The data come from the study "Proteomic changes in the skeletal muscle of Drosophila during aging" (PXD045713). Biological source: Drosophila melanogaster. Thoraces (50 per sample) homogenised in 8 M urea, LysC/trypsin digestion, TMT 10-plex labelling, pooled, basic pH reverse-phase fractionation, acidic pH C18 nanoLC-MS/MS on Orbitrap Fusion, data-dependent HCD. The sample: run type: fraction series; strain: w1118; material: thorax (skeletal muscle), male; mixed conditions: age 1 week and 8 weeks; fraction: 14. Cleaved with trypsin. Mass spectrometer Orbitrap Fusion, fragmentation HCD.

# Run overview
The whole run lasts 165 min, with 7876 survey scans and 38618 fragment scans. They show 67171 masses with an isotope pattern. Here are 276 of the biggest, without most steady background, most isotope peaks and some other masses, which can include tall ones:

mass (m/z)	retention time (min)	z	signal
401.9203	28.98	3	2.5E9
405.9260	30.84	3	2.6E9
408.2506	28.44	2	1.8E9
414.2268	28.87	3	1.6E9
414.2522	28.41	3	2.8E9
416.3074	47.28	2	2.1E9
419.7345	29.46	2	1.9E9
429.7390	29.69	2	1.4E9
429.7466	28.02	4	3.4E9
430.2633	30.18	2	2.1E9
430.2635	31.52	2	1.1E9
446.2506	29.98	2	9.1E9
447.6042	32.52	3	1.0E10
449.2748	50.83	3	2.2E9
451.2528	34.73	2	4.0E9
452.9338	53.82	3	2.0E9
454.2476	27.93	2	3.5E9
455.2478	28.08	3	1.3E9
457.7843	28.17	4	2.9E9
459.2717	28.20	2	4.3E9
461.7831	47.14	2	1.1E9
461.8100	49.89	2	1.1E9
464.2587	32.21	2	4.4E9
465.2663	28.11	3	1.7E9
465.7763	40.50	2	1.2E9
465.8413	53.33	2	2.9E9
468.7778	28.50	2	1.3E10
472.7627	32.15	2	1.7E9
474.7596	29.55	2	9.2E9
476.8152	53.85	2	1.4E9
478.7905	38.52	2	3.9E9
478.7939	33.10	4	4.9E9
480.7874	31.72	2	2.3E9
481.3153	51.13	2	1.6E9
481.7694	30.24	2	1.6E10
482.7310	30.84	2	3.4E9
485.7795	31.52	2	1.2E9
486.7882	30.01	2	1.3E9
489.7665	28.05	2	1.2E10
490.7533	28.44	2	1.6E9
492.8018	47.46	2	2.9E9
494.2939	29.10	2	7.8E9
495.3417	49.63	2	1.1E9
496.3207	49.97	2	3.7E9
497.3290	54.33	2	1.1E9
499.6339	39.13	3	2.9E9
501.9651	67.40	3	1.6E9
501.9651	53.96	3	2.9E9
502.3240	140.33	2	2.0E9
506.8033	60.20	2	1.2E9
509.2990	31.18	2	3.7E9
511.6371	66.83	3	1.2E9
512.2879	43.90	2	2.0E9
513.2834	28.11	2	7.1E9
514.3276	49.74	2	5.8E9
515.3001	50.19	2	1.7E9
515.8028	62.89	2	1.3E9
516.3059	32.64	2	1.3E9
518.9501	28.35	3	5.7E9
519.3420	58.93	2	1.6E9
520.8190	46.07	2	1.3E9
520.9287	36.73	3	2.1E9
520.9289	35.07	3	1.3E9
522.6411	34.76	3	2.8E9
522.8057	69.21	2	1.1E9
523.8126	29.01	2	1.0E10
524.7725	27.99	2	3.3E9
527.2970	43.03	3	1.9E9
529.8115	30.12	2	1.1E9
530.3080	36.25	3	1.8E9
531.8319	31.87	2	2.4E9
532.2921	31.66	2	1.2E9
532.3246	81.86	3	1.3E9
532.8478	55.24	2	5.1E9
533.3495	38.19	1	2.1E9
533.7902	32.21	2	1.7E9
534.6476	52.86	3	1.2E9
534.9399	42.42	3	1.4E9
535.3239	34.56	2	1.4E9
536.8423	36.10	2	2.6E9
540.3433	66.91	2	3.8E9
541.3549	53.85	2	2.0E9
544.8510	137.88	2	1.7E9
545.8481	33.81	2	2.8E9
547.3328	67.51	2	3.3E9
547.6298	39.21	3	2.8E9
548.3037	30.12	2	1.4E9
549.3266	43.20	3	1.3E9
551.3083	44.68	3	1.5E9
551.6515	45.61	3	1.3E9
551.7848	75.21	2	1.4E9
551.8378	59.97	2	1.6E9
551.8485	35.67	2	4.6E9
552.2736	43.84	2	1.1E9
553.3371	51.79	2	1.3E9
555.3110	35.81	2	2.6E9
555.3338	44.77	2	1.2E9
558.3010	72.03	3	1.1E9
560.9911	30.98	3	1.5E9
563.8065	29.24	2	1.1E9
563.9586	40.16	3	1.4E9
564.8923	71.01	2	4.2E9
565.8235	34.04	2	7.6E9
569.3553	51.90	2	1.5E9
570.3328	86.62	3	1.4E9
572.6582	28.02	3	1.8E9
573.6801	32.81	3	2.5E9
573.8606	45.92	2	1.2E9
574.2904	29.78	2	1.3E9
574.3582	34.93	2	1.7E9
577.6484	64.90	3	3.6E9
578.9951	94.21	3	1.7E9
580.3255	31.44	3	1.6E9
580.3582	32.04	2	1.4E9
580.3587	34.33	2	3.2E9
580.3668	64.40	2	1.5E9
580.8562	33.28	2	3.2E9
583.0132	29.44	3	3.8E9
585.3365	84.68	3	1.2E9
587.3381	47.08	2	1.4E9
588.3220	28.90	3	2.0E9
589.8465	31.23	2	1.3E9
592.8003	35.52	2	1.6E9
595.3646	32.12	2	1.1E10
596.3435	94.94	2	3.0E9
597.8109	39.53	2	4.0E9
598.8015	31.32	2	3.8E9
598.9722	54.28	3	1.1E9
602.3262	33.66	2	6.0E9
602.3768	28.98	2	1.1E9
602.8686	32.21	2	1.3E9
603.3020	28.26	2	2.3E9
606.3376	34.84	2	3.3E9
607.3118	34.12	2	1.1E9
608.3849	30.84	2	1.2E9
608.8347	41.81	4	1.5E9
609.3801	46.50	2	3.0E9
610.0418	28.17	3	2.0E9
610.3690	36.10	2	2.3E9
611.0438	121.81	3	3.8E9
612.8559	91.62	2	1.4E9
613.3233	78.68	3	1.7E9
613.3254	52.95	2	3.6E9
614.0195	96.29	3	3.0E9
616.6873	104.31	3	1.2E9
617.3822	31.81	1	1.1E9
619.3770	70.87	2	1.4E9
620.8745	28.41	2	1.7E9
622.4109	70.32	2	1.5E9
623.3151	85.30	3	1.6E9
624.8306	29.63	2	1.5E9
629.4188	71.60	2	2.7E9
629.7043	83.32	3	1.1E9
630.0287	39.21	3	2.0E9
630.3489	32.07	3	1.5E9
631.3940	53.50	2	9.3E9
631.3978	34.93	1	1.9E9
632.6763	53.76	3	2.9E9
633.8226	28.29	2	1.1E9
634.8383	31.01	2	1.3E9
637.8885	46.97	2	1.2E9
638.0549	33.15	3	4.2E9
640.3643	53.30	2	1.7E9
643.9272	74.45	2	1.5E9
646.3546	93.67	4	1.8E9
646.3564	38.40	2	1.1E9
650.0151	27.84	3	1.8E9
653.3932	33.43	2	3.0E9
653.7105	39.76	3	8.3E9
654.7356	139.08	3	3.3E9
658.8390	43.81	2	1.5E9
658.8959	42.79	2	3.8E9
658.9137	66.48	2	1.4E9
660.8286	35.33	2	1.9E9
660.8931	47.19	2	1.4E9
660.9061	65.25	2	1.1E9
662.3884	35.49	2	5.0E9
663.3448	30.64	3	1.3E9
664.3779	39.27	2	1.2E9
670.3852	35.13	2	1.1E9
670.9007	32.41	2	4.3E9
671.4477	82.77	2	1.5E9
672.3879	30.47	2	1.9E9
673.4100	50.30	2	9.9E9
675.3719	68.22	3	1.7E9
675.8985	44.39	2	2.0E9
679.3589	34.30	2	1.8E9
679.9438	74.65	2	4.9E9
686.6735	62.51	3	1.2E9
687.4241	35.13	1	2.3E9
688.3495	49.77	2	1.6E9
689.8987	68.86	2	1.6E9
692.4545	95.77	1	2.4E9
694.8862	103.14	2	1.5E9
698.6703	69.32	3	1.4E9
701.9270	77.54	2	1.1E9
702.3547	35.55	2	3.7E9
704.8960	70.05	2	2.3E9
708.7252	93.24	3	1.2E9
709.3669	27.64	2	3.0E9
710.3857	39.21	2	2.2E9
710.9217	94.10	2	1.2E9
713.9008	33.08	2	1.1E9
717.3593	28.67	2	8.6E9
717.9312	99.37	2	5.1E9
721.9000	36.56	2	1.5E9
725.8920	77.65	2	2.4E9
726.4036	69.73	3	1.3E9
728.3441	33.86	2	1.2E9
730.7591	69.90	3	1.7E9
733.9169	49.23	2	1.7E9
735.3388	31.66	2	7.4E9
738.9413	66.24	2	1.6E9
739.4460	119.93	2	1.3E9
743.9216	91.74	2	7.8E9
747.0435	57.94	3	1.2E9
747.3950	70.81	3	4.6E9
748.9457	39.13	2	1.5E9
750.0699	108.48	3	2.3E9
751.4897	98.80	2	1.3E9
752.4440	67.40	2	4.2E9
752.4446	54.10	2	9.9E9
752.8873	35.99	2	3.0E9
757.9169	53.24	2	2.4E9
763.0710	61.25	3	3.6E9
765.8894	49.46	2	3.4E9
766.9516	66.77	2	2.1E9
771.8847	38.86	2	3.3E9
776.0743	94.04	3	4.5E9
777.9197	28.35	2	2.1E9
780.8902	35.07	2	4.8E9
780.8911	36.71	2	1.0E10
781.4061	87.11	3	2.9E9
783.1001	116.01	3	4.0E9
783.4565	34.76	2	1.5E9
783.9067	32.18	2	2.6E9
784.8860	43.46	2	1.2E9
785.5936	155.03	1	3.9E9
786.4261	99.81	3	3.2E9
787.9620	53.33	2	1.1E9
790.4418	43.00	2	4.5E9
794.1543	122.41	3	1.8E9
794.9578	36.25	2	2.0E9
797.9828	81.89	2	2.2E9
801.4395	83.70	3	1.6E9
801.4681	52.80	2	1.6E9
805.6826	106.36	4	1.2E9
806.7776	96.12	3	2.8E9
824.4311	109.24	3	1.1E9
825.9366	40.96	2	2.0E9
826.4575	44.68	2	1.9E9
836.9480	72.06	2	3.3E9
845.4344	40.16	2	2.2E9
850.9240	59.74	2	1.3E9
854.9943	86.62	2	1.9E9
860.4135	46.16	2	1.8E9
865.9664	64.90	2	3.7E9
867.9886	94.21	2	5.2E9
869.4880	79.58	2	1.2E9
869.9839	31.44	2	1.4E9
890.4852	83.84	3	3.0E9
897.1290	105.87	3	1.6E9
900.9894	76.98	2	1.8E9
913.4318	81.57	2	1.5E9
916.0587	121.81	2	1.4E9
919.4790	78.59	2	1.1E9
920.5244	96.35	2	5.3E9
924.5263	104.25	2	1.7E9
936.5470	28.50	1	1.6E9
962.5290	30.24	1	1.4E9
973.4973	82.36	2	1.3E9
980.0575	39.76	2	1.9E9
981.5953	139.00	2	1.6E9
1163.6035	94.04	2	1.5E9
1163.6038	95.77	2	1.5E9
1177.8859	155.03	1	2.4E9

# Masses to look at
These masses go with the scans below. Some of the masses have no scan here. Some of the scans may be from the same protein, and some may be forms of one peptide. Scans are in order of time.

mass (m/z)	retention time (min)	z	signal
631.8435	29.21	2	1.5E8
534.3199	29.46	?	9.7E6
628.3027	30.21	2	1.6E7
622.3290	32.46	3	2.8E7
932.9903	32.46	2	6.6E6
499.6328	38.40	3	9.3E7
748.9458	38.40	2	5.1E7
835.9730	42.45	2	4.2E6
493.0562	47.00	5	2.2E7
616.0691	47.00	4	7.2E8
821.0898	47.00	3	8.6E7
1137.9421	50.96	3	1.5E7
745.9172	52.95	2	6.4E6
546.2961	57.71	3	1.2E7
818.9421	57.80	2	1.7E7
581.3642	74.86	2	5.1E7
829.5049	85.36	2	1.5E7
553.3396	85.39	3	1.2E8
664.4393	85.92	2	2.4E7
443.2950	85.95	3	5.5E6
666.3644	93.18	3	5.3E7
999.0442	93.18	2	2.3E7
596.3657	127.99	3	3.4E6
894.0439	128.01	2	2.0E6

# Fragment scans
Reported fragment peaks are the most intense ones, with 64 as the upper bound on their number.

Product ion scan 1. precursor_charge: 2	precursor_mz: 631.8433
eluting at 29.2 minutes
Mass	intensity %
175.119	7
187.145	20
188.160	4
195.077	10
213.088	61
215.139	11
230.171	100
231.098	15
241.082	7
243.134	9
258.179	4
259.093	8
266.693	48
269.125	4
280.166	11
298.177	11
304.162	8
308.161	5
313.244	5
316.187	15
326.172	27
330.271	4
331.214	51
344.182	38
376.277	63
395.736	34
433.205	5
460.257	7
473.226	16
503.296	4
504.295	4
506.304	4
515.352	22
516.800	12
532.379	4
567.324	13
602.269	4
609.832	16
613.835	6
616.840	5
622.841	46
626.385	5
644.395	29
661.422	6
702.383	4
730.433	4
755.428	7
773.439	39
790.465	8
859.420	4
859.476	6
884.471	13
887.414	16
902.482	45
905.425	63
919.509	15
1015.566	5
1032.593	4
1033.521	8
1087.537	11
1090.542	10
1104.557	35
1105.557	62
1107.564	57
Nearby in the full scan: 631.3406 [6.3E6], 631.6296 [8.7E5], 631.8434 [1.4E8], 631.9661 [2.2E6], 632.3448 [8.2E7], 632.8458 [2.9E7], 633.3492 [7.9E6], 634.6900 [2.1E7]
Best hit: (+42.01)-STIEEERK(+229.16)
Match probability: 99%
Labelled peaks:
- tag ion, 230.17
- y1, 376.28
- b2-18, 213.09
- parent-18(2+), 622.84
- y5-17, 902.48
- y4-17, 773.44
- b3, 344.18
- y4(2+), 395.74
- y3-17, 644.40
- b3-18, 326.17
- y2-17, 515.35
- internal TI-28, 187.15
- b7, 887.41
- b4, 473.23
- a3, 316.19
- y5, 919.51
- b2, 231.10
- y7(2+), 567.32
- y6(2+), 516.80
- internal TI, 215.14
- internal IE, 243.13
- internal EE, 259.09
- y4, 790.47
- y5(2+), 460.26
- internal EE-18, 241.08
- y3, 661.42
- y6-17, 1015.57
- y2, 532.38
- b5, 602.27
- y6, 1032.59
- a7, 859.42

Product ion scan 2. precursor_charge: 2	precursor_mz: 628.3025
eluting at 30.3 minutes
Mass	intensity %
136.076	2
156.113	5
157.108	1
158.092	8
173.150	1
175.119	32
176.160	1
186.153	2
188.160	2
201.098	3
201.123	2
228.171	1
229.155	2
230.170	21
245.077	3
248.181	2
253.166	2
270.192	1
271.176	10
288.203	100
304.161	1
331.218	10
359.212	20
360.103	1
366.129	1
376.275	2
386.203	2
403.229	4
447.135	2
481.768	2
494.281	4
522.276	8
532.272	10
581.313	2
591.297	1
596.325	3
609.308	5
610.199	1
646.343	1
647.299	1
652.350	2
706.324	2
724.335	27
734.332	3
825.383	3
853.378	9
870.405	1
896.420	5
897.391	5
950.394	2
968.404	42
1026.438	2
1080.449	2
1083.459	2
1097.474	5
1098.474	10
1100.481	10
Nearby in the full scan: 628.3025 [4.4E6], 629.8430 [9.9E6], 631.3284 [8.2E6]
Best hit: (+229.16)-EYSDEDLR
Match probability: 99%
Labelled peaks:
- y2, 288.20
- b6, 968.40
- y1, 175.12
- b4, 724.34
- tag ion, 230.17
- b1, 359.21
- y2-17, 271.18
- a1, 331.22
- y4, 532.27
- b5, 853.38
- b2, 522.28
- y1-17, 158.09
- y7, 897.39
- b3, 609.31
- a2, 494.28
- y3, 403.23
- a5, 825.38
- internal DE, 245.08
- y6, 734.33
- b6-18, 950.39
- immonium Y, 136.08
- internal SDED, 447.14
- b4-18, 706.32
- y3-17, 386.20
- a3, 581.31
- internal DED, 360.10
- y5, 647.30
- y2-18, 270.19
- b3-18, 591.30
- internal YSD, 366.13
- y1-18, 157.11

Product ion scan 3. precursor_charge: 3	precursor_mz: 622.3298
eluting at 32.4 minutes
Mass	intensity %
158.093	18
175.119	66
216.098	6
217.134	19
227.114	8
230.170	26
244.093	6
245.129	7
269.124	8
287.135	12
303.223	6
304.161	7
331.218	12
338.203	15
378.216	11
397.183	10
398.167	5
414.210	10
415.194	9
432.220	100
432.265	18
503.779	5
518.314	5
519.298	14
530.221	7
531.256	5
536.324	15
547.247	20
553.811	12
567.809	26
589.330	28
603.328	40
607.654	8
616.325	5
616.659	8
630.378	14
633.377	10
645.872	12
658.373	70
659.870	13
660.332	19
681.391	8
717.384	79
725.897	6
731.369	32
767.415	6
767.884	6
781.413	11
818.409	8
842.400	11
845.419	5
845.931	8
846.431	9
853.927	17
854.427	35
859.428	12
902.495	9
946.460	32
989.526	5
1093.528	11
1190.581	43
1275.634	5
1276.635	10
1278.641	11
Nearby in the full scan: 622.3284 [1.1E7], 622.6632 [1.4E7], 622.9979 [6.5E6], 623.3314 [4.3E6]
Best hit: (+229.16)-TTSRPFSQAIDQER
Match probability: 99%
Labelled peaks:
- y3, 432.22
- b11(2+), 717.38
- b4-17, 658.37
- y1, 175.12
- y10, 1190.58
- b9(2+), 603.33
- y8, 946.46
- y6, 731.37
- tag ion, 230.17
- b8(2+), 567.81
- y4, 547.25
- y5, 660.33
- internal PF-28, 217.13
- b2, 432.27
- y1-17, 158.09
- b4(2+), 338.20
- b3, 519.30
- b10(2+), 659.87
- b1, 331.22
- y7, 859.43
- y2-17, 287.14
- y7-17, 842.40
- b5-17(2+), 378.22
- y9, 1093.53
- b12(2+), 781.41
- y3-18, 414.21
- y3-17, 415.19
- b13(2+) 13C, 846.43
- b6-17, 902.50
- b13(2+), 845.93
- parent-17(3+), 616.66
- y4-17, 530.22
- internal PF, 245.13
- y2, 304.16
- internal DQ, 244.09
- y13(2+), 767.88
- internal SQ, 216.10
- a1, 303.22
- b7-17, 989.53
- b7(2+), 503.78
- parent-18(3+), 616.33
- internal PFSQA, 531.26

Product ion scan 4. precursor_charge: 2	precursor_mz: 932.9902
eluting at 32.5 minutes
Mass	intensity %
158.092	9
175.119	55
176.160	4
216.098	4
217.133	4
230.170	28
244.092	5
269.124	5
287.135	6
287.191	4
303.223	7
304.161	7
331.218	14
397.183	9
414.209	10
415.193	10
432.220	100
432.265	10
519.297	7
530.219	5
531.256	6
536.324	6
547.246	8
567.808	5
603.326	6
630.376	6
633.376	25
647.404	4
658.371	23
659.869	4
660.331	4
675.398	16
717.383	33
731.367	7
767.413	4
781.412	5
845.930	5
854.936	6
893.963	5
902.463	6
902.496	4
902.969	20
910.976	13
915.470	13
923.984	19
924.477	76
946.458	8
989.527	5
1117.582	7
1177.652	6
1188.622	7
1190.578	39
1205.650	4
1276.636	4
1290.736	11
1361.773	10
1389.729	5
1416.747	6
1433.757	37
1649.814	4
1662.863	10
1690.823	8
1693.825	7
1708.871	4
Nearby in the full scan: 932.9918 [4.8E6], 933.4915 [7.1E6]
Same neutral mass as scan 3, in a different charge state and at about the same time. Recurring here: that scan's y1, y2, y3, y4, y5, y6, y8 and y10.
Best hit: (+229.16)-TTSRPFSQAIDQER
Match probability: 99%
Labelled peaks:
- y3, 432.22
- parent-17(2+), 924.48
- y1, 175.12
- y10, 1190.58
- b11, 1433.76
- b11(2+), 717.38
- tag ion, 230.17
- b4-17, 658.37
- parent-18(2+), 923.98
- b4, 675.40
- b1, 331.22
- y3-18, 414.21
- y3-17, 415.19
- b2, 432.27
- y1-17, 158.09
- y8, 946.46
- y4, 547.25
- y2, 304.16
- y6, 731.37
- b9-17, 1188.62
- b8-17, 1117.58
- a1, 303.22
- b3, 519.30
- a9, 1177.65
- y2-17, 287.14
- internal PFSQA, 531.26
- b9(2+), 603.33
- b12(2+), 781.41
- b13(2+), 845.93
- b8(2+), 567.81
- b7-17, 989.53
- internal DQ, 244.09
- y4-17, 530.22
- a4, 647.40
- b9, 1205.65
- b6-17, 902.50
- internal SQ, 216.10
- y5, 660.33
- b10(2+), 659.87

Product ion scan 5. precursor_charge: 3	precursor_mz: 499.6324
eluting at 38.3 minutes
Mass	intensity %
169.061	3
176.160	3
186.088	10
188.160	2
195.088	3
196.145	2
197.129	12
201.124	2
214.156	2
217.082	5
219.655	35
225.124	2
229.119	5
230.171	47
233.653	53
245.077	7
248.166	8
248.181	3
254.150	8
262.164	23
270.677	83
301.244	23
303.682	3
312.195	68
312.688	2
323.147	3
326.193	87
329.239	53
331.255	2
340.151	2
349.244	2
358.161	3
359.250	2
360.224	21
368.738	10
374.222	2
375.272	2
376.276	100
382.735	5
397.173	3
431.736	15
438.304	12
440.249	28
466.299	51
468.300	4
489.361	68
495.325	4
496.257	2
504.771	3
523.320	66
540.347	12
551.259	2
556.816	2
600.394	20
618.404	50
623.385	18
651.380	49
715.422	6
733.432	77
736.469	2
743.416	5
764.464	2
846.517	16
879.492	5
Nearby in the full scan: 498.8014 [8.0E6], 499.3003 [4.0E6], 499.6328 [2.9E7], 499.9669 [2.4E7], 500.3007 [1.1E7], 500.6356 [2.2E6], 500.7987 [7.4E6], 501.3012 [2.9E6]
Best hit: (+229.16)-VHGQIDELK(+229.16)
Match probability: 99%
Labelled peaks:
- y1, 376.28
- b4(2+), 326.19
- y4, 733.43
- y2, 489.36
- b3, 523.32
- b2(2+), 233.65
- b1, 329.24
- b2, 466.30
- y3, 618.40
- b4, 651.38
- tag ion, 230.17
- b6(2+), 440.25
- b3(2+), 262.16
- a1, 301.24
- y3-18, 600.39
- a4, 623.39
- y5, 846.52
- b6-17(2+), 431.74
- a2, 438.30
- internal GQ, 186.09
- internal DE, 245.08
- y4-18, 715.42
- b6, 879.49
- b5(2+), 382.74
- internal ID, 229.12
- internal DE-28, 217.08
- a3, 495.33
- internal HGQ, 323.15
- b7(2+), 504.77
- internal HG, 195.09
- internal IDE, 358.16
- internal IDE-18, 340.15
- b7-17(2+), 496.26
- b5-17(2+), 374.22
- b5, 764.46
- y1-17, 359.25
- internal ID-28, 201.12
- a5, 736.47

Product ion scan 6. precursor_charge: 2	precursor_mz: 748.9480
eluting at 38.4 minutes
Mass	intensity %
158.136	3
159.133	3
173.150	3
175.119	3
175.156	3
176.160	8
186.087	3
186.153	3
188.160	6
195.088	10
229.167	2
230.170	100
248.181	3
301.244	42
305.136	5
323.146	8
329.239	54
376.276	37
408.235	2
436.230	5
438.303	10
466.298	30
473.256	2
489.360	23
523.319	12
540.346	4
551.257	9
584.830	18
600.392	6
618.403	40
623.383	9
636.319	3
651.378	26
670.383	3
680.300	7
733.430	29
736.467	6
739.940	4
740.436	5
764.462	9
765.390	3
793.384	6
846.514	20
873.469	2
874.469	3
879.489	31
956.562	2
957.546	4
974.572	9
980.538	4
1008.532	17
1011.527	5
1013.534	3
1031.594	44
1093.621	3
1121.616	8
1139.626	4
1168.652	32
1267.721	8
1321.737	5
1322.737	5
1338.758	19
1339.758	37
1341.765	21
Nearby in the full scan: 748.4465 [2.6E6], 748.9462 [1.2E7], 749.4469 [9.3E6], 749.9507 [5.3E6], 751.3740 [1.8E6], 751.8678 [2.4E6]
Same neutral mass as scan 5, in a different charge state and at about the same time. Recurring here: that scan's b4, b5, b6, y1, y2, y3, y4 and y5.
Best hit: (+229.16)-VHGQIDELK(+229.16)
Match probability: 99%
Labelled peaks:
- tag ion, 230.17
- b1, 329.24
- y7, 1031.59
- a1, 301.24
- y3, 618.40
- y1, 376.28
- y8, 1168.65
- b6, 879.49
- b2, 466.30
- y4, 733.43
- b4, 651.38
- y2, 489.36
- y5, 846.51
- y8(2+), 584.83
- b7, 1008.53
- b3, 523.32
- a2, 438.30
- internal HG, 195.09
- b5, 764.46
- y6, 974.57
- a4, 623.38
- b8, 1121.62
- internal HGQ, 323.15
- y3-18, 600.39
- a5, 736.47
- parent-17(2+), 740.44
- internal HGQI, 436.23
- y6-17, 957.55
- a7, 980.54
- parent-18(2+), 739.94
- a8, 1093.62
- internal GQ, 186.09
- y6-18, 956.56

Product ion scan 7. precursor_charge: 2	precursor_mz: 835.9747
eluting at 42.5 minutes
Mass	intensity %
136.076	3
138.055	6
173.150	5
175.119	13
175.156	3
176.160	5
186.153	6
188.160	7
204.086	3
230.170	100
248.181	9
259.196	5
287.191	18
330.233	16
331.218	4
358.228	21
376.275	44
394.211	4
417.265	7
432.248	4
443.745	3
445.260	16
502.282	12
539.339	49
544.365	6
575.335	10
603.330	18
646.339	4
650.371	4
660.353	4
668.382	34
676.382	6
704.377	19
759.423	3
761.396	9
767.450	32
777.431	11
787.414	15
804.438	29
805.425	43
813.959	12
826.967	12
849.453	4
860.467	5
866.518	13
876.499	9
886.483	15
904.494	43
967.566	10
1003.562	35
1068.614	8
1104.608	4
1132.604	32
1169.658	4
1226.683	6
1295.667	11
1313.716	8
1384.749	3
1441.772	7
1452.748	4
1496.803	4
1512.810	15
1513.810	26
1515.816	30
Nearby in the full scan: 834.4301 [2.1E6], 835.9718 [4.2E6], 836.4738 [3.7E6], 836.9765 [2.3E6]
Best hit: (+229.16)-GASGTTTVVEYK(+229.16)
Match probability: 99%
Labelled peaks:
- tag ion, 230.17
- y2, 539.34
- y1, 376.28
- b8, 904.49
- b7, 805.43
- b9, 1003.56
- y3, 668.38
- b10, 1132.60
- y4, 767.45
- b2, 358.23
- b6, 704.38
- b5, 603.33
- b1, 287.19
- b3, 445.26
- a2, 330.23
- b7-18, 787.41
- b8-18, 886.48
- y5, 866.52
- b4, 502.28
- parent-18(2+), 826.97
- b11, 1295.67
- a7, 777.43
- y6, 967.57
- a5, 575.34
- a8, 876.50
- y7, 1068.61
- y10, 1313.72
- a3, 417.27
- y9, 1226.68
- a6, 676.38
- a1, 259.20
- y3-18, 650.37
- y8, 1169.66
- a10, 1104.61
- immonium Y, 136.08
- y11, 1384.75

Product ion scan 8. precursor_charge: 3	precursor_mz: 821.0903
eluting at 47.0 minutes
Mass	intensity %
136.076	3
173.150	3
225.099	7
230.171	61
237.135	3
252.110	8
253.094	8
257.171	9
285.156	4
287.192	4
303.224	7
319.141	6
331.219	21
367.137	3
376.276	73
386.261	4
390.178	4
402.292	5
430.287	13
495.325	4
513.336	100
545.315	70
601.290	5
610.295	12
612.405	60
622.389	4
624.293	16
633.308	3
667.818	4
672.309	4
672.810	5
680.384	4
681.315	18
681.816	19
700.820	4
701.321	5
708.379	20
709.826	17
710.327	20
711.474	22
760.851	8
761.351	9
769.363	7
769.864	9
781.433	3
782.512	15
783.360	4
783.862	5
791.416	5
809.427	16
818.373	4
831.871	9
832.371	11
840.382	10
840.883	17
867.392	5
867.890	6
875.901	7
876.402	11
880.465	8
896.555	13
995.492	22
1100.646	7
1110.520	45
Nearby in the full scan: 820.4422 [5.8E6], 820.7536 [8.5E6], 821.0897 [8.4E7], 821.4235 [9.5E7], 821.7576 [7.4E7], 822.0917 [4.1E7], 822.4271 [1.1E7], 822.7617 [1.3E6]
Best hit: (+229.16)-TVDYTADDHNGFNAVVHK(+229.16)
Match probability: 99%
Labelled peaks:
- y2, 513.34
- y1, 376.28
- b3, 545.32
- tag ion, 230.17
- y3, 612.41
- b8, 1110.52
- y4, 711.47
- b7, 995.49
- b1, 331.22
- b4, 708.38
- b11(2+) 13C, 710.33
- b10(2+) 13C, 681.82
- b10(2+), 681.32
- b13(2+) 13C, 840.88
- b11(2+), 709.83
- b5, 809.43
- b9(2+), 624.29
- y5, 782.51
- b2, 430.29
- y6, 896.56
- b14(2+) 13C, 876.40
- b13-17(2+) 13C, 832.37
- b13(2+), 840.38
- y2(2+), 257.17
- b13-17(2+), 831.87
- internal HN, 252.11
- internal DH, 253.09
- b6, 880.47
- y8, 1100.65
- a1, 303.22
- internal DH-28, 225.10
- b14(2+), 875.90
- b14-17(2+) 13C, 867.89
- internal NGF, 319.14
- b12(2+) 13C, 783.86
- a2, 402.29
- b11-18(2+) 13C, 701.32
- b10-18(2+) 13C, 672.81
- b14-17(2+), 867.39
- b10-18(2+), 672.31
- b11-18(2+), 700.82
- y2-18, 495.33
- b12(2+), 783.36
- internal NAV, 285.16
- a4, 680.38
- internal GFNA, 390.18
- immonium Y, 136.08
- a5, 781.43
- internal VH, 237.14
- internal DHN, 367.14

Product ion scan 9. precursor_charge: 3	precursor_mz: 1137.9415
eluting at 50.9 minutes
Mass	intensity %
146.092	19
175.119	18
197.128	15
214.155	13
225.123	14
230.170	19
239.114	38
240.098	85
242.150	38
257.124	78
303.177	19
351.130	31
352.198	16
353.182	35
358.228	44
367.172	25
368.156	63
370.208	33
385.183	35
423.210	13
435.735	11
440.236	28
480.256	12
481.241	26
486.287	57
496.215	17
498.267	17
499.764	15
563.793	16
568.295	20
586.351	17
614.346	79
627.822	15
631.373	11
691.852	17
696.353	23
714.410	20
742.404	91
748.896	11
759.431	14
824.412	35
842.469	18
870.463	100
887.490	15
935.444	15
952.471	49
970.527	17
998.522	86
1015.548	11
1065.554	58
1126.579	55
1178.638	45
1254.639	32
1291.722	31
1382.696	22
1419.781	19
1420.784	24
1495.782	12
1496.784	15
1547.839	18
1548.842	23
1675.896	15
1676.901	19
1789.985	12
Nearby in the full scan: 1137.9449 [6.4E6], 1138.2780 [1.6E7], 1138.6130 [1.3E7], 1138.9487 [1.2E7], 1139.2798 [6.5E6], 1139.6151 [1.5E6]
Best hit: (+229.16)-QQQQQQQQQLQLQQQLLLQQQQHQR
Match probability: 99%
Labelled peaks:
- b5, 870.46
- b4, 742.40
- b6, 998.52
- b3, 614.35
- internal QQ, 257.12
- y8, 1065.55
- b2, 486.29
- b7, 1126.58
- y7, 952.47
- y9, 1178.64
- b1, 358.23
- internal QL, 242.15
- internal QQQ, 385.18
- y6, 824.41
- internal QQL, 370.21
- b8, 1254.64
- y10, 1291.72
- y3, 440.24
- y11 13C, 1420.78
- y5, 696.35
- y12 13C, 1548.84
- b9, 1382.70
- y4, 568.30
- a4, 714.41
- y2, 303.18
- y13 13C, 1676.90
- tag ion, 230.17
- y11, 1419.78
- y12, 1547.84
- a5, 842.47
- y1, 175.12
- internal QQQL, 498.27
- a6, 970.53
- a3, 586.35
- y7-17, 935.44
- y13, 1675.90
- b10 13C, 1496.78
- internal QL-28, 214.16
- y3-17, 423.21
- b10, 1495.78

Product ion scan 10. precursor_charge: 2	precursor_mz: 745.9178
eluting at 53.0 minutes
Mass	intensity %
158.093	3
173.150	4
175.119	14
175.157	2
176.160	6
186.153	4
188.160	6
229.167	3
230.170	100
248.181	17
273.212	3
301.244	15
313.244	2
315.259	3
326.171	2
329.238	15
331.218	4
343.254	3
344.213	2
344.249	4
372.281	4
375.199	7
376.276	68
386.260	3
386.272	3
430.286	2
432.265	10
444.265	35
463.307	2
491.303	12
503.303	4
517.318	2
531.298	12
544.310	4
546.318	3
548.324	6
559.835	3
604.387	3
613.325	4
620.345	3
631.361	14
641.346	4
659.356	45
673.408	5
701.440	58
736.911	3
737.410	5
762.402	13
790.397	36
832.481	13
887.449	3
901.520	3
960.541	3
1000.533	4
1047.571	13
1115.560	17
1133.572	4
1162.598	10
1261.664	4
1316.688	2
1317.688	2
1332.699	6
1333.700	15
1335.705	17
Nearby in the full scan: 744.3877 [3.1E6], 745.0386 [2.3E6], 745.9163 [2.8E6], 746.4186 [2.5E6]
Best hit: (+229.16)-VDSQMPLDK(+229.16)
Match probability: 99%
Labelled peaks:
- tag ion, 230.17
- y1, 376.28
- y4, 701.44
- b4, 659.36
- b5, 790.40
- b2, 444.27
- b8, 1115.56
- a1, 301.24
- b1, 329.24
- a4, 631.36
- a5, 762.40
- y7, 1047.57
- y5, 832.48
- b3, 531.30
- y2, 491.30
- y8, 1162.60
- parent-17(2+), 737.41
- b4-18, 641.35
- b7, 1000.53
- a3, 503.30
- parent-18(2+), 736.91
- y3, 604.39
- y6, 960.54
- b6, 887.45
- internal PLD, 326.17

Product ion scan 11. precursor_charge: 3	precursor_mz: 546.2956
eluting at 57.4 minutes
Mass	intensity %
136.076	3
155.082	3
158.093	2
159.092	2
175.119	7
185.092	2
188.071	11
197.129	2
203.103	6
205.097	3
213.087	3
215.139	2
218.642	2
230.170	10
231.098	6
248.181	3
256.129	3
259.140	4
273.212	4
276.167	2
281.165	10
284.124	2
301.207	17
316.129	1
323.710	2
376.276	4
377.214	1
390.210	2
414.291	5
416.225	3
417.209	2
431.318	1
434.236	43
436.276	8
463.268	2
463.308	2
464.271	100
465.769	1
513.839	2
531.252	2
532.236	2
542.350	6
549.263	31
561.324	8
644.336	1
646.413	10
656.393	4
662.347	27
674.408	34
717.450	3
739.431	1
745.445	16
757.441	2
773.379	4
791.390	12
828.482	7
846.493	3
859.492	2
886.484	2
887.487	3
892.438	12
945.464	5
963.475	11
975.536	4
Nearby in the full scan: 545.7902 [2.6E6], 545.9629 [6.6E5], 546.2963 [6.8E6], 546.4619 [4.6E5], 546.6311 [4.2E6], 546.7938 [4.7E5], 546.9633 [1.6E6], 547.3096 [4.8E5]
Best hit: (+229.16)-AYPIATEIDGTTR
Match probability: 99%
Labelled peaks:
- b2, 464.27
- y4, 434.24
- b4, 674.41
- y5, 549.26
- y6, 662.35
- b1, 301.21
- b5, 745.45
- y8, 892.44
- y7, 791.39
- y9, 963.48
- tag ion, 230.17
- a4, 646.41
- b3, 561.32
- a2, 436.28
- y1, 175.12
- b6-18, 828.48
- internal TT, 203.10
- internal TE, 231.10
- y9-18, 945.46
- y2-17, 259.14
- b7, 975.54
- a1, 273.21
- b4-18, 656.39
- y7-18, 773.38
- immonium Y, 136.08
- a5, 717.45
- b6, 846.49
- internal TE-18, 213.09
- y4-18, 416.23
- y5-17, 532.24
- y2, 276.17
- y1-17, 158.09
- y5-18, 531.25
- y4-17, 417.21
- internal TT-18, 185.09
- y3, 377.21
- y6-18, 644.34

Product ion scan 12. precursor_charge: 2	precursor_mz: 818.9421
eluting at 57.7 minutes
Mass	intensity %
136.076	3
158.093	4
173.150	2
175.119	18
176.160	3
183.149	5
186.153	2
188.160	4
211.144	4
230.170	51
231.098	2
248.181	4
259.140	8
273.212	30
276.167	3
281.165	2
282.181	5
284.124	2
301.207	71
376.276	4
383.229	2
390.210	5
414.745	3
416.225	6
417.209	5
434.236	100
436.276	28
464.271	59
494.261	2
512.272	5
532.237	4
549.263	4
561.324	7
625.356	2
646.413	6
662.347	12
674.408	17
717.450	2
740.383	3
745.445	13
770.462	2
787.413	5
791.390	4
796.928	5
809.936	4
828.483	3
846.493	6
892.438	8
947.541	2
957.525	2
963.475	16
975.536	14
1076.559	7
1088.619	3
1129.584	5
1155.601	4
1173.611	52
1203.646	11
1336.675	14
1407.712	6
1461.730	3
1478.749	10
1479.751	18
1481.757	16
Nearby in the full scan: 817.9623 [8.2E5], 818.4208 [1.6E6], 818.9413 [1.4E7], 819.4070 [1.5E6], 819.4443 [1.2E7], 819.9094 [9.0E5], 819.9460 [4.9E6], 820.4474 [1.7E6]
The same neutral mass as scan 11, at another charge and at about the same time. Recurring here: that scan's y1, y2, y4, y5, y6, y7, y8 and y9.
Best hit: (+229.16)-AYPIATEIDGTTR
Match probability: 99%
Labelled peaks:
- y4, 434.24
- b1, 301.21
- b2, 464.27
- y11, 1173.61
- tag ion, 230.17
- a1, 273.21
- a2, 436.28
- y1, 175.12
- b4, 674.41
- y9, 963.48
- y12, 1336.68
- b7, 975.54
- b5, 745.45
- y6, 662.35
- b9, 1203.65
- y8, 892.44
- y2-17, 259.14
- b3, 561.32
- y10, 1076.56
- b6, 846.49
- a4, 646.41
- y4-18, 416.23
- internal PI-28, 183.15
- internal PIATE, 512.27
- internal PIA, 282.18
- y4-17, 417.21
- y5, 549.26
- y5-17, 532.24
- y1-17, 158.09
- parent-18(2+), 809.94
- y7, 791.39
- internal PI, 211.14
- y11-18, 1155.60
- y2, 276.17
- b6-18, 828.48
- b8, 1088.62
- immonium Y, 136.08
- b7-18, 957.53
- internal PIATEI, 625.36
- a7, 947.54
- internal PIAT, 383.23
- a5, 717.45
- internal TE, 231.10

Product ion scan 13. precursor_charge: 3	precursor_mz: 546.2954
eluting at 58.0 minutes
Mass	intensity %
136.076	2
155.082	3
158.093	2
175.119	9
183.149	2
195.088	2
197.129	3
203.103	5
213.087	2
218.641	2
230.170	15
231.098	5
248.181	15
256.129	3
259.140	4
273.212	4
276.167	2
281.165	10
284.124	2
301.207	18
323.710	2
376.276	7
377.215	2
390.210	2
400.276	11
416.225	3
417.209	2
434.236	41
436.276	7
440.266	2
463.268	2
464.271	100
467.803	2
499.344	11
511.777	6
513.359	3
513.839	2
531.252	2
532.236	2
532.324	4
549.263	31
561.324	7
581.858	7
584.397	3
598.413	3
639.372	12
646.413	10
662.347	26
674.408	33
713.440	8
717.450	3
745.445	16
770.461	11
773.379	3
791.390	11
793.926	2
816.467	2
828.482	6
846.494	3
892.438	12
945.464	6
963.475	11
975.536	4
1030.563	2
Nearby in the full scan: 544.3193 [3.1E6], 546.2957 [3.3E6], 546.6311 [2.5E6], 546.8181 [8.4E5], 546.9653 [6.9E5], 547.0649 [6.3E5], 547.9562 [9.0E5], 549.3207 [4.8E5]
The same precursor as scan 11. Shared peaks include that scan's y2, y3, y4, y5, y6, y7, y8 and y9.
Best hit: (+229.16)-AYPIATEIDGTTR
Match probability: 99%
Labelled peaks:
- b2, 464.27
- y4, 434.24
- b4, 674.41
- y5, 549.26
- y6, 662.35
- b1, 301.21
- b5, 745.45
- tag ion, 230.17
- y8, 892.44
- y9, 963.48
- y7, 791.39
- a4, 646.41
- y1, 175.12
- b3, 561.32
- a2, 436.28
- b6-18, 828.48
- y9-18, 945.46
- internal TT, 203.10
- internal TE, 231.10
- y2-17, 259.14
- a1, 273.21
- b7, 975.54
- b6, 846.49
- y7-18, 773.38
- a5, 717.45
- y4-18, 416.23
- y5-17, 532.24
- y1-17, 158.09
- internal TE-18, 213.09
- immonium Y, 136.08
- y4-17, 417.21
- y5-18, 531.25
- y2, 276.17
- y3, 377.22

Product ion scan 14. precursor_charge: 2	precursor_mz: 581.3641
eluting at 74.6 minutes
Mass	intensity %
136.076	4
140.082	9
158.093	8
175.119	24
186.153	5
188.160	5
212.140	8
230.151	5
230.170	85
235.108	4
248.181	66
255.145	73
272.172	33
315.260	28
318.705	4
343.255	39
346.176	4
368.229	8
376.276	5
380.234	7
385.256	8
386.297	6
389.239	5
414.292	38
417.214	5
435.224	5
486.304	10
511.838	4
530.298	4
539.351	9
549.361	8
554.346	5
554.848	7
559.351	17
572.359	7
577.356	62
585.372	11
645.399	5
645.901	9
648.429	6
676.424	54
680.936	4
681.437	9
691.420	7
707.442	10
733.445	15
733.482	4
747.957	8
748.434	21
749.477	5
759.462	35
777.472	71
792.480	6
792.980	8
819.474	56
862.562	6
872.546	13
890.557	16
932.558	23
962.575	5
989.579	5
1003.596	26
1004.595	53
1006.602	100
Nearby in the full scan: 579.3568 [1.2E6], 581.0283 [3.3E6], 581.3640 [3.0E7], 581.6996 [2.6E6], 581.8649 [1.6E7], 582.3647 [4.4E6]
Best hit: (+229.16)-LAYVTLPR
Match probability: 99%
Labelled peaks:
- tag ion, 230.17
- y2-17, 255.15
- b5, 777.47
- b3, 577.36
- y7, 819.47
- b4, 676.42
- b1, 343.26
- b2, 414.29
- b5-18, 759.46
- y2, 272.17
- a1, 315.26
- y1, 175.12
- y6, 748.43
- b3-18, 559.35
- b6, 890.56
- b6-18, 872.55
- y5, 585.37
- y4, 486.30
- y1-17, 158.09
- a3, 549.36
- y3, 385.26
- y3-17, 368.23
- parent-18(2+), 572.36
- a4, 648.43
- a6, 862.56
- a2, 386.30
- a5, 749.48
- internal AYVT, 435.22
- immonium Y, 136.08
- internal AY, 235.11

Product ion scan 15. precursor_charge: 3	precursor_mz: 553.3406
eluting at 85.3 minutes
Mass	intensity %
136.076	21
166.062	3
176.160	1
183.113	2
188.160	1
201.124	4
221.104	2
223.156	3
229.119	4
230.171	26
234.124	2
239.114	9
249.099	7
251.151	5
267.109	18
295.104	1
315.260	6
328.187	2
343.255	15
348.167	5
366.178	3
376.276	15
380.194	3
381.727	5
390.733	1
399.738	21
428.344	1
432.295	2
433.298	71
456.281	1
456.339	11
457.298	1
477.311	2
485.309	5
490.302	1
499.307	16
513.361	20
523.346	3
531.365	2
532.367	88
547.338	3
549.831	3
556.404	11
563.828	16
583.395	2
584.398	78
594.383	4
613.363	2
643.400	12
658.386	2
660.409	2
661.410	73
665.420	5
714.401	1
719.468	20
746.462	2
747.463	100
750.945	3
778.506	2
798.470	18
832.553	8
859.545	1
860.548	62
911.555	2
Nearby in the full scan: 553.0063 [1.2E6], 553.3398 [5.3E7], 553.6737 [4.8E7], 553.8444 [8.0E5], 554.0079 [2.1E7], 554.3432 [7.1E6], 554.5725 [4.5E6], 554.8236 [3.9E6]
Best hit: (+229.16)-LLGAYLHEVGK(+229.16)
Match probability: 99%
Labelled peaks:
- b5, 747.46
- y3, 532.37
- b4, 584.40
- y4, 661.41
- y2, 433.30
- b6, 860.55
- tag ion, 230.17
- immonium Y, 136.08
- y5(2+), 399.74
- a5, 719.47
- b3, 513.36
- y5, 798.47
- internal HE, 267.11
- b7(2+), 499.31
- b8(2+), 563.83
- y1, 376.28
- b1, 343.26
- y4-18, 643.40
- a4, 556.40
- b2, 456.34
- internal HE-28, 239.11
- a6, 832.55
- internal HE-18, 249.10
- a1, 315.26
- internal LH, 251.15
- internal HEV-18, 348.17
- internal EV, 229.12
- internal EV-28, 201.12
- internal LHE, 380.19
- internal LH-28, 223.16
- parent-18(3+), 547.34
- internal HEV, 366.18
- y6, 911.56
- y10(2+), 658.39
- b9(2+), 613.36
- a2, 428.34
- y5-18(2+), 390.73
- b7-18(2+), 490.30
- y6(2+), 456.28

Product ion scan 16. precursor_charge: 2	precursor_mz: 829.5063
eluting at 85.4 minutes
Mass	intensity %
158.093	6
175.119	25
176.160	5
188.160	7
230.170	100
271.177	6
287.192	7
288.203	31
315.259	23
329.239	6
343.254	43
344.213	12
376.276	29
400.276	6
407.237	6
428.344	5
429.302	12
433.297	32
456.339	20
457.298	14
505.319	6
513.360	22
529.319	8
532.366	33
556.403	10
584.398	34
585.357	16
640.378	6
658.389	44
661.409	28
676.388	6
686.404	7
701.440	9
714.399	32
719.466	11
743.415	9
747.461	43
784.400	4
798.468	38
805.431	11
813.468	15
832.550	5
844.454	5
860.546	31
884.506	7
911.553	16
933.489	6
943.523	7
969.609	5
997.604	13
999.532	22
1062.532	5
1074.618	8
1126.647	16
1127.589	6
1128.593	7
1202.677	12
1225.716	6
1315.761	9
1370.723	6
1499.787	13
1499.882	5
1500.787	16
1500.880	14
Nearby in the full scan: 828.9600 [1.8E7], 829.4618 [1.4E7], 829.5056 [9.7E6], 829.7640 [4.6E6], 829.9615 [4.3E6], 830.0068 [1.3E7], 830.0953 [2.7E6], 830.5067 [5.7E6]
Same neutral mass as scan 15, at another charge and at about the same time. Recurring here: that scan's b6, y1, y2, y3, y4, y5, y6 and y10(2+).
Best hit: (+229.16)-LLGAYLHEVGK(+229.16)
Match probability: 99%
Labelled peaks:
- tag ion, 230.17
- y10(2+), 658.39
- b5, 747.46
- b1, 343.25
- y5, 798.47
- b4, 584.40
- y3, 532.37
- y2, 433.30
- b6, 860.55
- y1, 376.28
- y4, 661.41
- a1, 315.26
- b3, 513.36
- b2, 456.34
- b8, 1126.65
- y6, 911.55
- b7, 997.60
- y9, 1202.68
- a5, 719.47
- a4, 556.40
- y10, 1315.76
- y7, 1074.62
- b9, 1225.72
- a7, 969.61
- a6, 832.55
- a2, 428.34
Likely also present: (+229.16)-GGLQEVADQLELR, charge 2, m/z 828.96; its peaks: y1 175.12, y2 288.20, b2 344.21, b3 457.30, b4 585.36, b5 714.40, b6 813.47, y7 844.45, b7 884.51, y8 943.52, b8 999.53, b9 1127.59, y12 1370.72

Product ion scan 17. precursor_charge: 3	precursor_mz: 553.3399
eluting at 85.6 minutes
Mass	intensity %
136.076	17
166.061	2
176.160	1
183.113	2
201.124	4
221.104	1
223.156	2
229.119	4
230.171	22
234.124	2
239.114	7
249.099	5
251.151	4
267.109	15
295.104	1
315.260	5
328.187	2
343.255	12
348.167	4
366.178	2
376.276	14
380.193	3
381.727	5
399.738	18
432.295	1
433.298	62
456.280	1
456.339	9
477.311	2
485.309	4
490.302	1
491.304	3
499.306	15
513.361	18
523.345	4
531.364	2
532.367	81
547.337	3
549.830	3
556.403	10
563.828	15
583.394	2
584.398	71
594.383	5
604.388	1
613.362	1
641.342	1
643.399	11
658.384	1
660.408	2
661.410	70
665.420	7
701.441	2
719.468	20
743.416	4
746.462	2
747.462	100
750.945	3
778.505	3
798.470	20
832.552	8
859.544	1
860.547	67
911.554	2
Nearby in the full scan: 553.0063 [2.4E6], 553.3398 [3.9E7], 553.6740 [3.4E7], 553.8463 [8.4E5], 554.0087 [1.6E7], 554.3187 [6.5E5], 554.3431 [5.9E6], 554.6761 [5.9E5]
Same neutral mass as scan 16, in a different charge state and at about the same time. Shared peaks include that scan's b6, y1, y2, y3, y4, y5, y6 and y10(2+).
Best hit: (+229.16)-LLGAYLHEVGK(+229.16)
Match probability: 99%
Labelled peaks:
- b5, 747.46
- y3, 532.37
- b4, 584.40
- y4, 661.41
- b6, 860.55
- y2, 433.30
- tag ion, 230.17
- y5, 798.47
- a5, 719.47
- b3, 513.36
- y5(2+), 399.74
- immonium Y, 136.08
- b8(2+), 563.83
- b7(2+), 499.31
- internal HE, 267.11
- y1, 376.28
- b1, 343.26
- y4-18, 643.40
- a4, 556.40
- b2, 456.34
- a6, 832.55
- internal HE-28, 239.11
- internal HE-18, 249.10
- a1, 315.26
- internal EV, 229.12
- internal LH, 251.15
- internal HEV-18, 348.17
- internal EV-28, 201.12
- internal LHE, 380.19
- parent-18(3+), 547.34
- internal LH-28, 223.16
- y6, 911.55
- internal HEV, 366.18
- b7-18(2+), 490.30
- b9(2+), 613.36
- y10(2+), 658.38
- y6(2+), 456.28

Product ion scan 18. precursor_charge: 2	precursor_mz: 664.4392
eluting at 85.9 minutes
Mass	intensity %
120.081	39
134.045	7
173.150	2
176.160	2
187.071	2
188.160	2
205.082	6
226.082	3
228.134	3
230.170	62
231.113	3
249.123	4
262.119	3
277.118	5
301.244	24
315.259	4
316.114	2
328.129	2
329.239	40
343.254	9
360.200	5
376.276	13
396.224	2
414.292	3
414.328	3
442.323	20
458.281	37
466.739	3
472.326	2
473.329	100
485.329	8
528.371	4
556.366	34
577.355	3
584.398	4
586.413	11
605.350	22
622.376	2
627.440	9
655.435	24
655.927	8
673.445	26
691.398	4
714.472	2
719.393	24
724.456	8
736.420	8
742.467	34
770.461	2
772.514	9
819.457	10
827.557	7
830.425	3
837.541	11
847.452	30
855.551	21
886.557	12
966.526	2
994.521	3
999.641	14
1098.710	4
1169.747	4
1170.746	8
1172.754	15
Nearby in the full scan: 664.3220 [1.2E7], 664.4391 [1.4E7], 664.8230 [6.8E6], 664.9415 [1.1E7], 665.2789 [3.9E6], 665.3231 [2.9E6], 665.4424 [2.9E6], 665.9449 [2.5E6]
Best hit: (+229.16)-VLNVSLPK(+229.16)
Match probability: 99%
Labelled peaks:
- y2, 473.33
- tag ion, 230.17
- b1, 329.24
- b3, 556.37
- b5, 742.47
- y4, 673.45
- a1, 301.24
- b4, 655.44
- b6, 855.55
- b2, 442.32
- y7, 999.64
- y1, 376.28
- y6, 886.56
- b6-18, 837.54
- y3, 586.41
- a4, 627.44
- y5, 772.51
- b5-18, 724.46
- parent-17(2+), 655.93
- a6, 827.56
- a3, 528.37
- a2, 414.33
- internal LN, 228.13
- a5, 714.47

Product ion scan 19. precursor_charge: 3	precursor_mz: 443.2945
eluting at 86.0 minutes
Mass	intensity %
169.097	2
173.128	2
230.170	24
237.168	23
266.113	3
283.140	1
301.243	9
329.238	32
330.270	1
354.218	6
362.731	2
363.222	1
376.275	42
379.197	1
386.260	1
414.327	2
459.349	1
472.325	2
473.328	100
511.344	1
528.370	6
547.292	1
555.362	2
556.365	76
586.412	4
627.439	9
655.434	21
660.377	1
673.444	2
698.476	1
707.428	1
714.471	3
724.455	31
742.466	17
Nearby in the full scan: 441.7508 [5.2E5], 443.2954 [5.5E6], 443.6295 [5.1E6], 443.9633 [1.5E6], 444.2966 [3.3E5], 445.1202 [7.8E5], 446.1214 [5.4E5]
Same neutral mass as scan 18, at another charge and at about the same time. Recurring here: that scan's b1, b3, b4, b5, y1, y2, y3 and y4.
Best hit: (+229.16)-VLNVSLPK(+229.16)
Match probability: 99%
Labelled peaks:
- y2, 473.33
- b3, 556.37
- y1, 376.28
- b1, 329.24
- b5-18, 724.46
- tag ion, 230.17
- y2(2+), 237.17
- b4, 655.43
- b5, 742.47
- a1, 301.24
- a4, 627.44
- a3, 528.37
- y3, 586.41
- a5, 714.47
- y4, 673.44
- a2, 414.33

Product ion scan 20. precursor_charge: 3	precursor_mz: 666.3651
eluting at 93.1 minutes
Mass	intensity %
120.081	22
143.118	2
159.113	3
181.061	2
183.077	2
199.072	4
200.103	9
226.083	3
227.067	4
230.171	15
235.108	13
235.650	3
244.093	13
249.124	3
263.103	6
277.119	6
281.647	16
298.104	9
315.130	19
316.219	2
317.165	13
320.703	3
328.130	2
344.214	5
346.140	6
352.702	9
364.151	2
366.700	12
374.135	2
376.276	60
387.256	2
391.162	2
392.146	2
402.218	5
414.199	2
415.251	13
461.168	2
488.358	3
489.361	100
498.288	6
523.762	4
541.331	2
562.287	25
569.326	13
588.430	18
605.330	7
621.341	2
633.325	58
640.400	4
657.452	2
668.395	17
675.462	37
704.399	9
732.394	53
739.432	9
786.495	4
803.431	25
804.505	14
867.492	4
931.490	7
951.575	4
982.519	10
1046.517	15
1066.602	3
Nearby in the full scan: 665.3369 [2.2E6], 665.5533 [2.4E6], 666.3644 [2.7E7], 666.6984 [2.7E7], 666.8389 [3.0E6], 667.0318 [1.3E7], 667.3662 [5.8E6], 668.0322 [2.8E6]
Best hit: (+229.16)-NAM(+15.99)AVAQDFESVIK(+229.16)
Match probability: 99%
Labelled peaks:
- y2, 489.36
- y1, 376.28
- b4, 633.33
- b5, 732.39
- y4, 675.46
- b6, 803.43
- b3, 562.29
- immonium F, 120.08
- internal AQD, 315.13
- y3, 588.43
- b5-64, 668.40
- b8, 1046.52
- tag ion, 230.17
- y5, 804.51
- b4-64, 569.33
- internal DF-28, 235.11
- b2, 415.25
- internal QD, 244.09
- b8-64, 982.52
- internal AQ, 200.10
- b6-64, 739.43
- a5, 704.40
- b7, 931.49
- a4, 605.33
- b3-64, 498.29
- internal FES-18, 346.14
- internal DF, 263.10
- internal FE, 277.12
- b1, 344.21
- y6, 951.58
- y5-18, 786.50
- b7-64, 867.49
- internal FE-28, 249.12
- y7, 1066.60
- internal DFE, 392.15
- internal QDF, 391.16
- internal DFE-18, 374.14
- a2, 387.26
- internal VAQD, 414.20
- internal FES, 364.15
- y4-18, 657.45
- a1, 316.22

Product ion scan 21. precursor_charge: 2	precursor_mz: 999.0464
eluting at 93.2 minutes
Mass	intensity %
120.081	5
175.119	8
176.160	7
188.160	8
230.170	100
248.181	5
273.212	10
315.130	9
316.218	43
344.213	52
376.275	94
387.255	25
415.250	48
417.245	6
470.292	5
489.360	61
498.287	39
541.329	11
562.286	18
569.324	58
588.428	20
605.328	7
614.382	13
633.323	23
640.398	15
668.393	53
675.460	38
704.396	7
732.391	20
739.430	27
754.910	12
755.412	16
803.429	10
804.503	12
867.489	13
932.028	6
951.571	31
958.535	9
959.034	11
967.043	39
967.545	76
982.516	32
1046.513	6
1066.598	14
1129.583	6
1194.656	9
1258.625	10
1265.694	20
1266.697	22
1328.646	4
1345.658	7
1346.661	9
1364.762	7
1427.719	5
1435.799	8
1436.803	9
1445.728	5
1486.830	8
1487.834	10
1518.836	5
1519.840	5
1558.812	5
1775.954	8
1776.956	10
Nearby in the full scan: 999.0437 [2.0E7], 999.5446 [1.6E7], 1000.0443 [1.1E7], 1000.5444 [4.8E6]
The same neutral mass as scan 20, in a different charge state and at about the same time. Shared peaks include that scan's b8, y1, y2, y3, y4, y5, y6 and y7.
Best hit: (+229.16)-NAM(+15.99)AVAQDFESVIK(+229.16)
Match probability: 99%
Labelled peaks:
- tag ion, 230.17
- y1, 376.28
- parent-64(2+) 13C, 967.55
- y2, 489.36
- b4-64, 569.32
- b5-64, 668.39
- b1, 344.21
- b2, 415.25
- a1, 316.22
- parent-64(2+), 967.04
- b3-64, 498.29
- y4, 675.46
- b8-64, 982.52
- y6, 951.57
- b6-64, 739.43
- a2, 387.26
- b4, 633.32
- y9 13C, 1266.70
- y3, 588.43
- y9, 1265.69
- b5, 732.39
- b3, 562.29
- y7, 1066.60
- b7-64, 867.49
- y5, 804.50
- b10-64, 1258.63
- b6, 803.43
- y8, 1194.66
- y11 13C, 1436.80
- internal AQD, 315.13
- b11-64 13C, 1346.66
- y11, 1435.80
- y10, 1364.76
- b11-64, 1345.66
- a4, 605.33
- a5, 704.40
- b8, 1046.51
- b9-64, 1129.58
- immonium F, 120.08
- y12-64 13C, 1519.84
- y12-64, 1518.84

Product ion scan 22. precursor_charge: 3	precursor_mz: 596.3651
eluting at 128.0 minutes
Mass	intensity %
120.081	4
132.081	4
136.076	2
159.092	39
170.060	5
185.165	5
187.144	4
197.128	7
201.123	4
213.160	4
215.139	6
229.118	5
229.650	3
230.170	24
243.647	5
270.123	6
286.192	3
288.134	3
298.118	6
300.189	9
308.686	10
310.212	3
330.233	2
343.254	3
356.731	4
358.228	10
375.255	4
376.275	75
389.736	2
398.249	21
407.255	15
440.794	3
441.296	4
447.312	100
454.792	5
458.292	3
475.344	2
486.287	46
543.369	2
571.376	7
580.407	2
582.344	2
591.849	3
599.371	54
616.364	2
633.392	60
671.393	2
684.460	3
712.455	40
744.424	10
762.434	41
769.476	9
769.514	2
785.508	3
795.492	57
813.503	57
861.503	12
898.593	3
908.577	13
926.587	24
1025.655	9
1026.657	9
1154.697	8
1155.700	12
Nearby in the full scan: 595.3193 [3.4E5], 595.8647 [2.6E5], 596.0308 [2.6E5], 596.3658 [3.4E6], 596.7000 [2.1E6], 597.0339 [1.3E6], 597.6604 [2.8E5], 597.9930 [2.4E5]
Best hit: (+229.16)-QQLLTLVEWAK(+229.16)
Match probability: 99%
Labelled peaks:
- y2, 447.31
- y1, 376.28
- y3, 633.39
- b5-18, 795.49
- b5, 813.50
- b3, 599.37
- b2, 486.29
- y4, 762.43
- b4, 712.46
- immonium W, 159.09
- tag ion, 230.17
- b6, 926.59
- b6-18, 908.58
- y5, 861.50
- y3-17(2+), 308.69
- b1, 358.23
- y4-18, 744.42
- b7 13C, 1026.66
- b7, 1025.66
- b8, 1154.70
- internal LT-18, 197.13
- a3, 571.38
- internal LT, 215.14
- internal VE, 229.12
- internal LV-28, 185.17
- internal VE-28, 201.12
- internal LT-28, 187.14
- internal LV, 213.16
- a6, 898.59
- a4, 684.46
- a5, 785.51
- a2, 458.29
- a1, 330.23
- b3-17, 582.34
- y3-17, 616.36

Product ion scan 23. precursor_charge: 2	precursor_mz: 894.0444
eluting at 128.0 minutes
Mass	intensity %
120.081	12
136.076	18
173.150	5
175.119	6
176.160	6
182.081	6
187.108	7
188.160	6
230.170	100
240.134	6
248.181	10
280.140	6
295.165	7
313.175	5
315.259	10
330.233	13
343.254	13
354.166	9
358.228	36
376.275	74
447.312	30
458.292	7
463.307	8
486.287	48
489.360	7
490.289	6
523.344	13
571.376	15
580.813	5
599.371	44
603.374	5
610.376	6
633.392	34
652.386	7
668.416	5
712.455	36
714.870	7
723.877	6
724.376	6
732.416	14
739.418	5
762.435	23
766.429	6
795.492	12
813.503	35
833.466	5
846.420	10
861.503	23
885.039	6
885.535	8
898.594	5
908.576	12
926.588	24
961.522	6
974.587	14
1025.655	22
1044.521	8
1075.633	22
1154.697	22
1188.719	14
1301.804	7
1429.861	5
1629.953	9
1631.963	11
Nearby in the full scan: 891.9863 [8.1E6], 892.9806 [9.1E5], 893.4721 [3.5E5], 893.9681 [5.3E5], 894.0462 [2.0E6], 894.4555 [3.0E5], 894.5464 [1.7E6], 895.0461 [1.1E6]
Same neutral mass as scan 22, at another charge and at about the same time. The peaks in common include scan 22's b6, b7, b8, y1, y2, y3, y4 and y5.
Best hit: (+229.16)-QQLLTLVEWAK(+229.16)
Match probability: 99%
Labelled peaks:
- tag ion, 230.17
- y1, 376.28
- b2, 486.29
- b3, 599.37
- b1, 358.23
- b4, 712.46
- b5, 813.50
- y3, 633.39
- y2, 447.31
- b6, 926.59
- y4, 762.44
- y5, 861.50
- y7, 1075.63
- b8, 1154.70
- b7, 1025.66
- a3, 571.38
- y6, 974.59
- y8, 1188.72
- a1, 330.23
- b6-18, 908.58
- b5-18, 795.49
- parent-17(2+), 885.54
- y9, 1301.80
- a2, 458.29
- parent-18(2+), 885.04
- y10, 1429.86
- a6, 898.59

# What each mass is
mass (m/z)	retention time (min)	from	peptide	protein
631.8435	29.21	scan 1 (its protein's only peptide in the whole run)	(+42.01)-STIEEERK(+229.16)	wrm1 (rests on one peptide)
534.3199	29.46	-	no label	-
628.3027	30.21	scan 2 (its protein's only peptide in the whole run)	(+229.16)-EYSDEDLR	LD38433p (Q9VBQ5) (rests on one peptide)
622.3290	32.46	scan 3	(+229.16)-TTSRPFSQAIDQER	Nuclear protein MDM1 (A8JQV2)
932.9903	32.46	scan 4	(+229.16)-TTSRPFSQAIDQER	Nuclear protein MDM1 (A8JQV2)
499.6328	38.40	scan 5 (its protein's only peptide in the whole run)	(+229.16)-VHGQIDELK(+229.16)	Vamp7 (rests on one peptide)
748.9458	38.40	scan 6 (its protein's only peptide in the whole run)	(+229.16)-VHGQIDELK(+229.16)	Vamp7 (rests on one peptide)
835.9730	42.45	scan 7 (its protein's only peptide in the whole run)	(+229.16)-GASGTTTVVEYK(+229.16)	CHES-1-like (rests on one peptide)
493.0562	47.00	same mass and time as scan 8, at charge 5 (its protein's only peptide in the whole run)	(+229.16)-TVDYTADDHNGFNAVVHK(+229.16)	GEO11286p1 (Q5U126) (rests on one peptide)
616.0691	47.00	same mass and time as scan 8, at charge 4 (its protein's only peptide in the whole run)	(+229.16)-TVDYTADDHNGFNAVVHK(+229.16)	GEO11286p1 (Q5U126) (rests on one peptide)
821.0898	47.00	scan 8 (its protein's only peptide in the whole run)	(+229.16)-TVDYTADDHNGFNAVVHK(+229.16)	GEO11286p1 (Q5U126) (rests on one peptide)
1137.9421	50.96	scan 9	(+229.16)-QQQQQQQQQLQLQQQLLLQQQQHQR	nec
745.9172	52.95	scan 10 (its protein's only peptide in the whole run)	(+229.16)-VDSQMPLDK(+229.16)	Dpck (rests on one peptide)
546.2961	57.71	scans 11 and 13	(+229.16)-AYPIATEIDGTTR	Nuclear protein MDM1 (A8JQV2)
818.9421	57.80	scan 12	(+229.16)-AYPIATEIDGTTR	Nuclear protein MDM1 (A8JQV2)
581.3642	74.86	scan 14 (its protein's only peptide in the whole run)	(+229.16)-LAYVTLPR	mRpL23 (rests on one peptide)
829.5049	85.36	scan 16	(+229.16)-LLGAYLHEVGK(+229.16)	Cndp2
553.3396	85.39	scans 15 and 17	(+229.16)-LLGAYLHEVGK(+229.16)	Cndp2
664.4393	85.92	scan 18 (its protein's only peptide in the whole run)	(+229.16)-VLNVSLPK(+229.16)	Hmbs (rests on one peptide)
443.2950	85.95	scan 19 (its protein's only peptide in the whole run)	(+229.16)-VLNVSLPK(+229.16)	Hmbs (rests on one peptide)
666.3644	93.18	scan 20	(+229.16)-NAM(+15.99)AVAQDFESVIK(+229.16)	nec
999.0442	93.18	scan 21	(+229.16)-NAM(+15.99)AVAQDFESVIK(+229.16)	nec
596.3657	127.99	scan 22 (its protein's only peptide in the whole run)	(+229.16)-QQLLTLVEWAK(+229.16)	Hnf4 (rests on one peptide)
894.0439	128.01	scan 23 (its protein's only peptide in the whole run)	(+229.16)-QQLLTLVEWAK(+229.16)	Hnf4 (rests on one peptide)

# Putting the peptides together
- Scans 3, 4, 11, 12 and 13: 2 peptides of Nuclear protein MDM1 (Dmel\CG17816, A8JQV2). These scans cover residues 123-135 and 168-181 of its 855 residues.
- Scans 9, 20 and 21: 2 peptides of Serpin, putative (nec, Q9U5W7). These scans cover residues 31-55 and 162-175 of its 476 residues.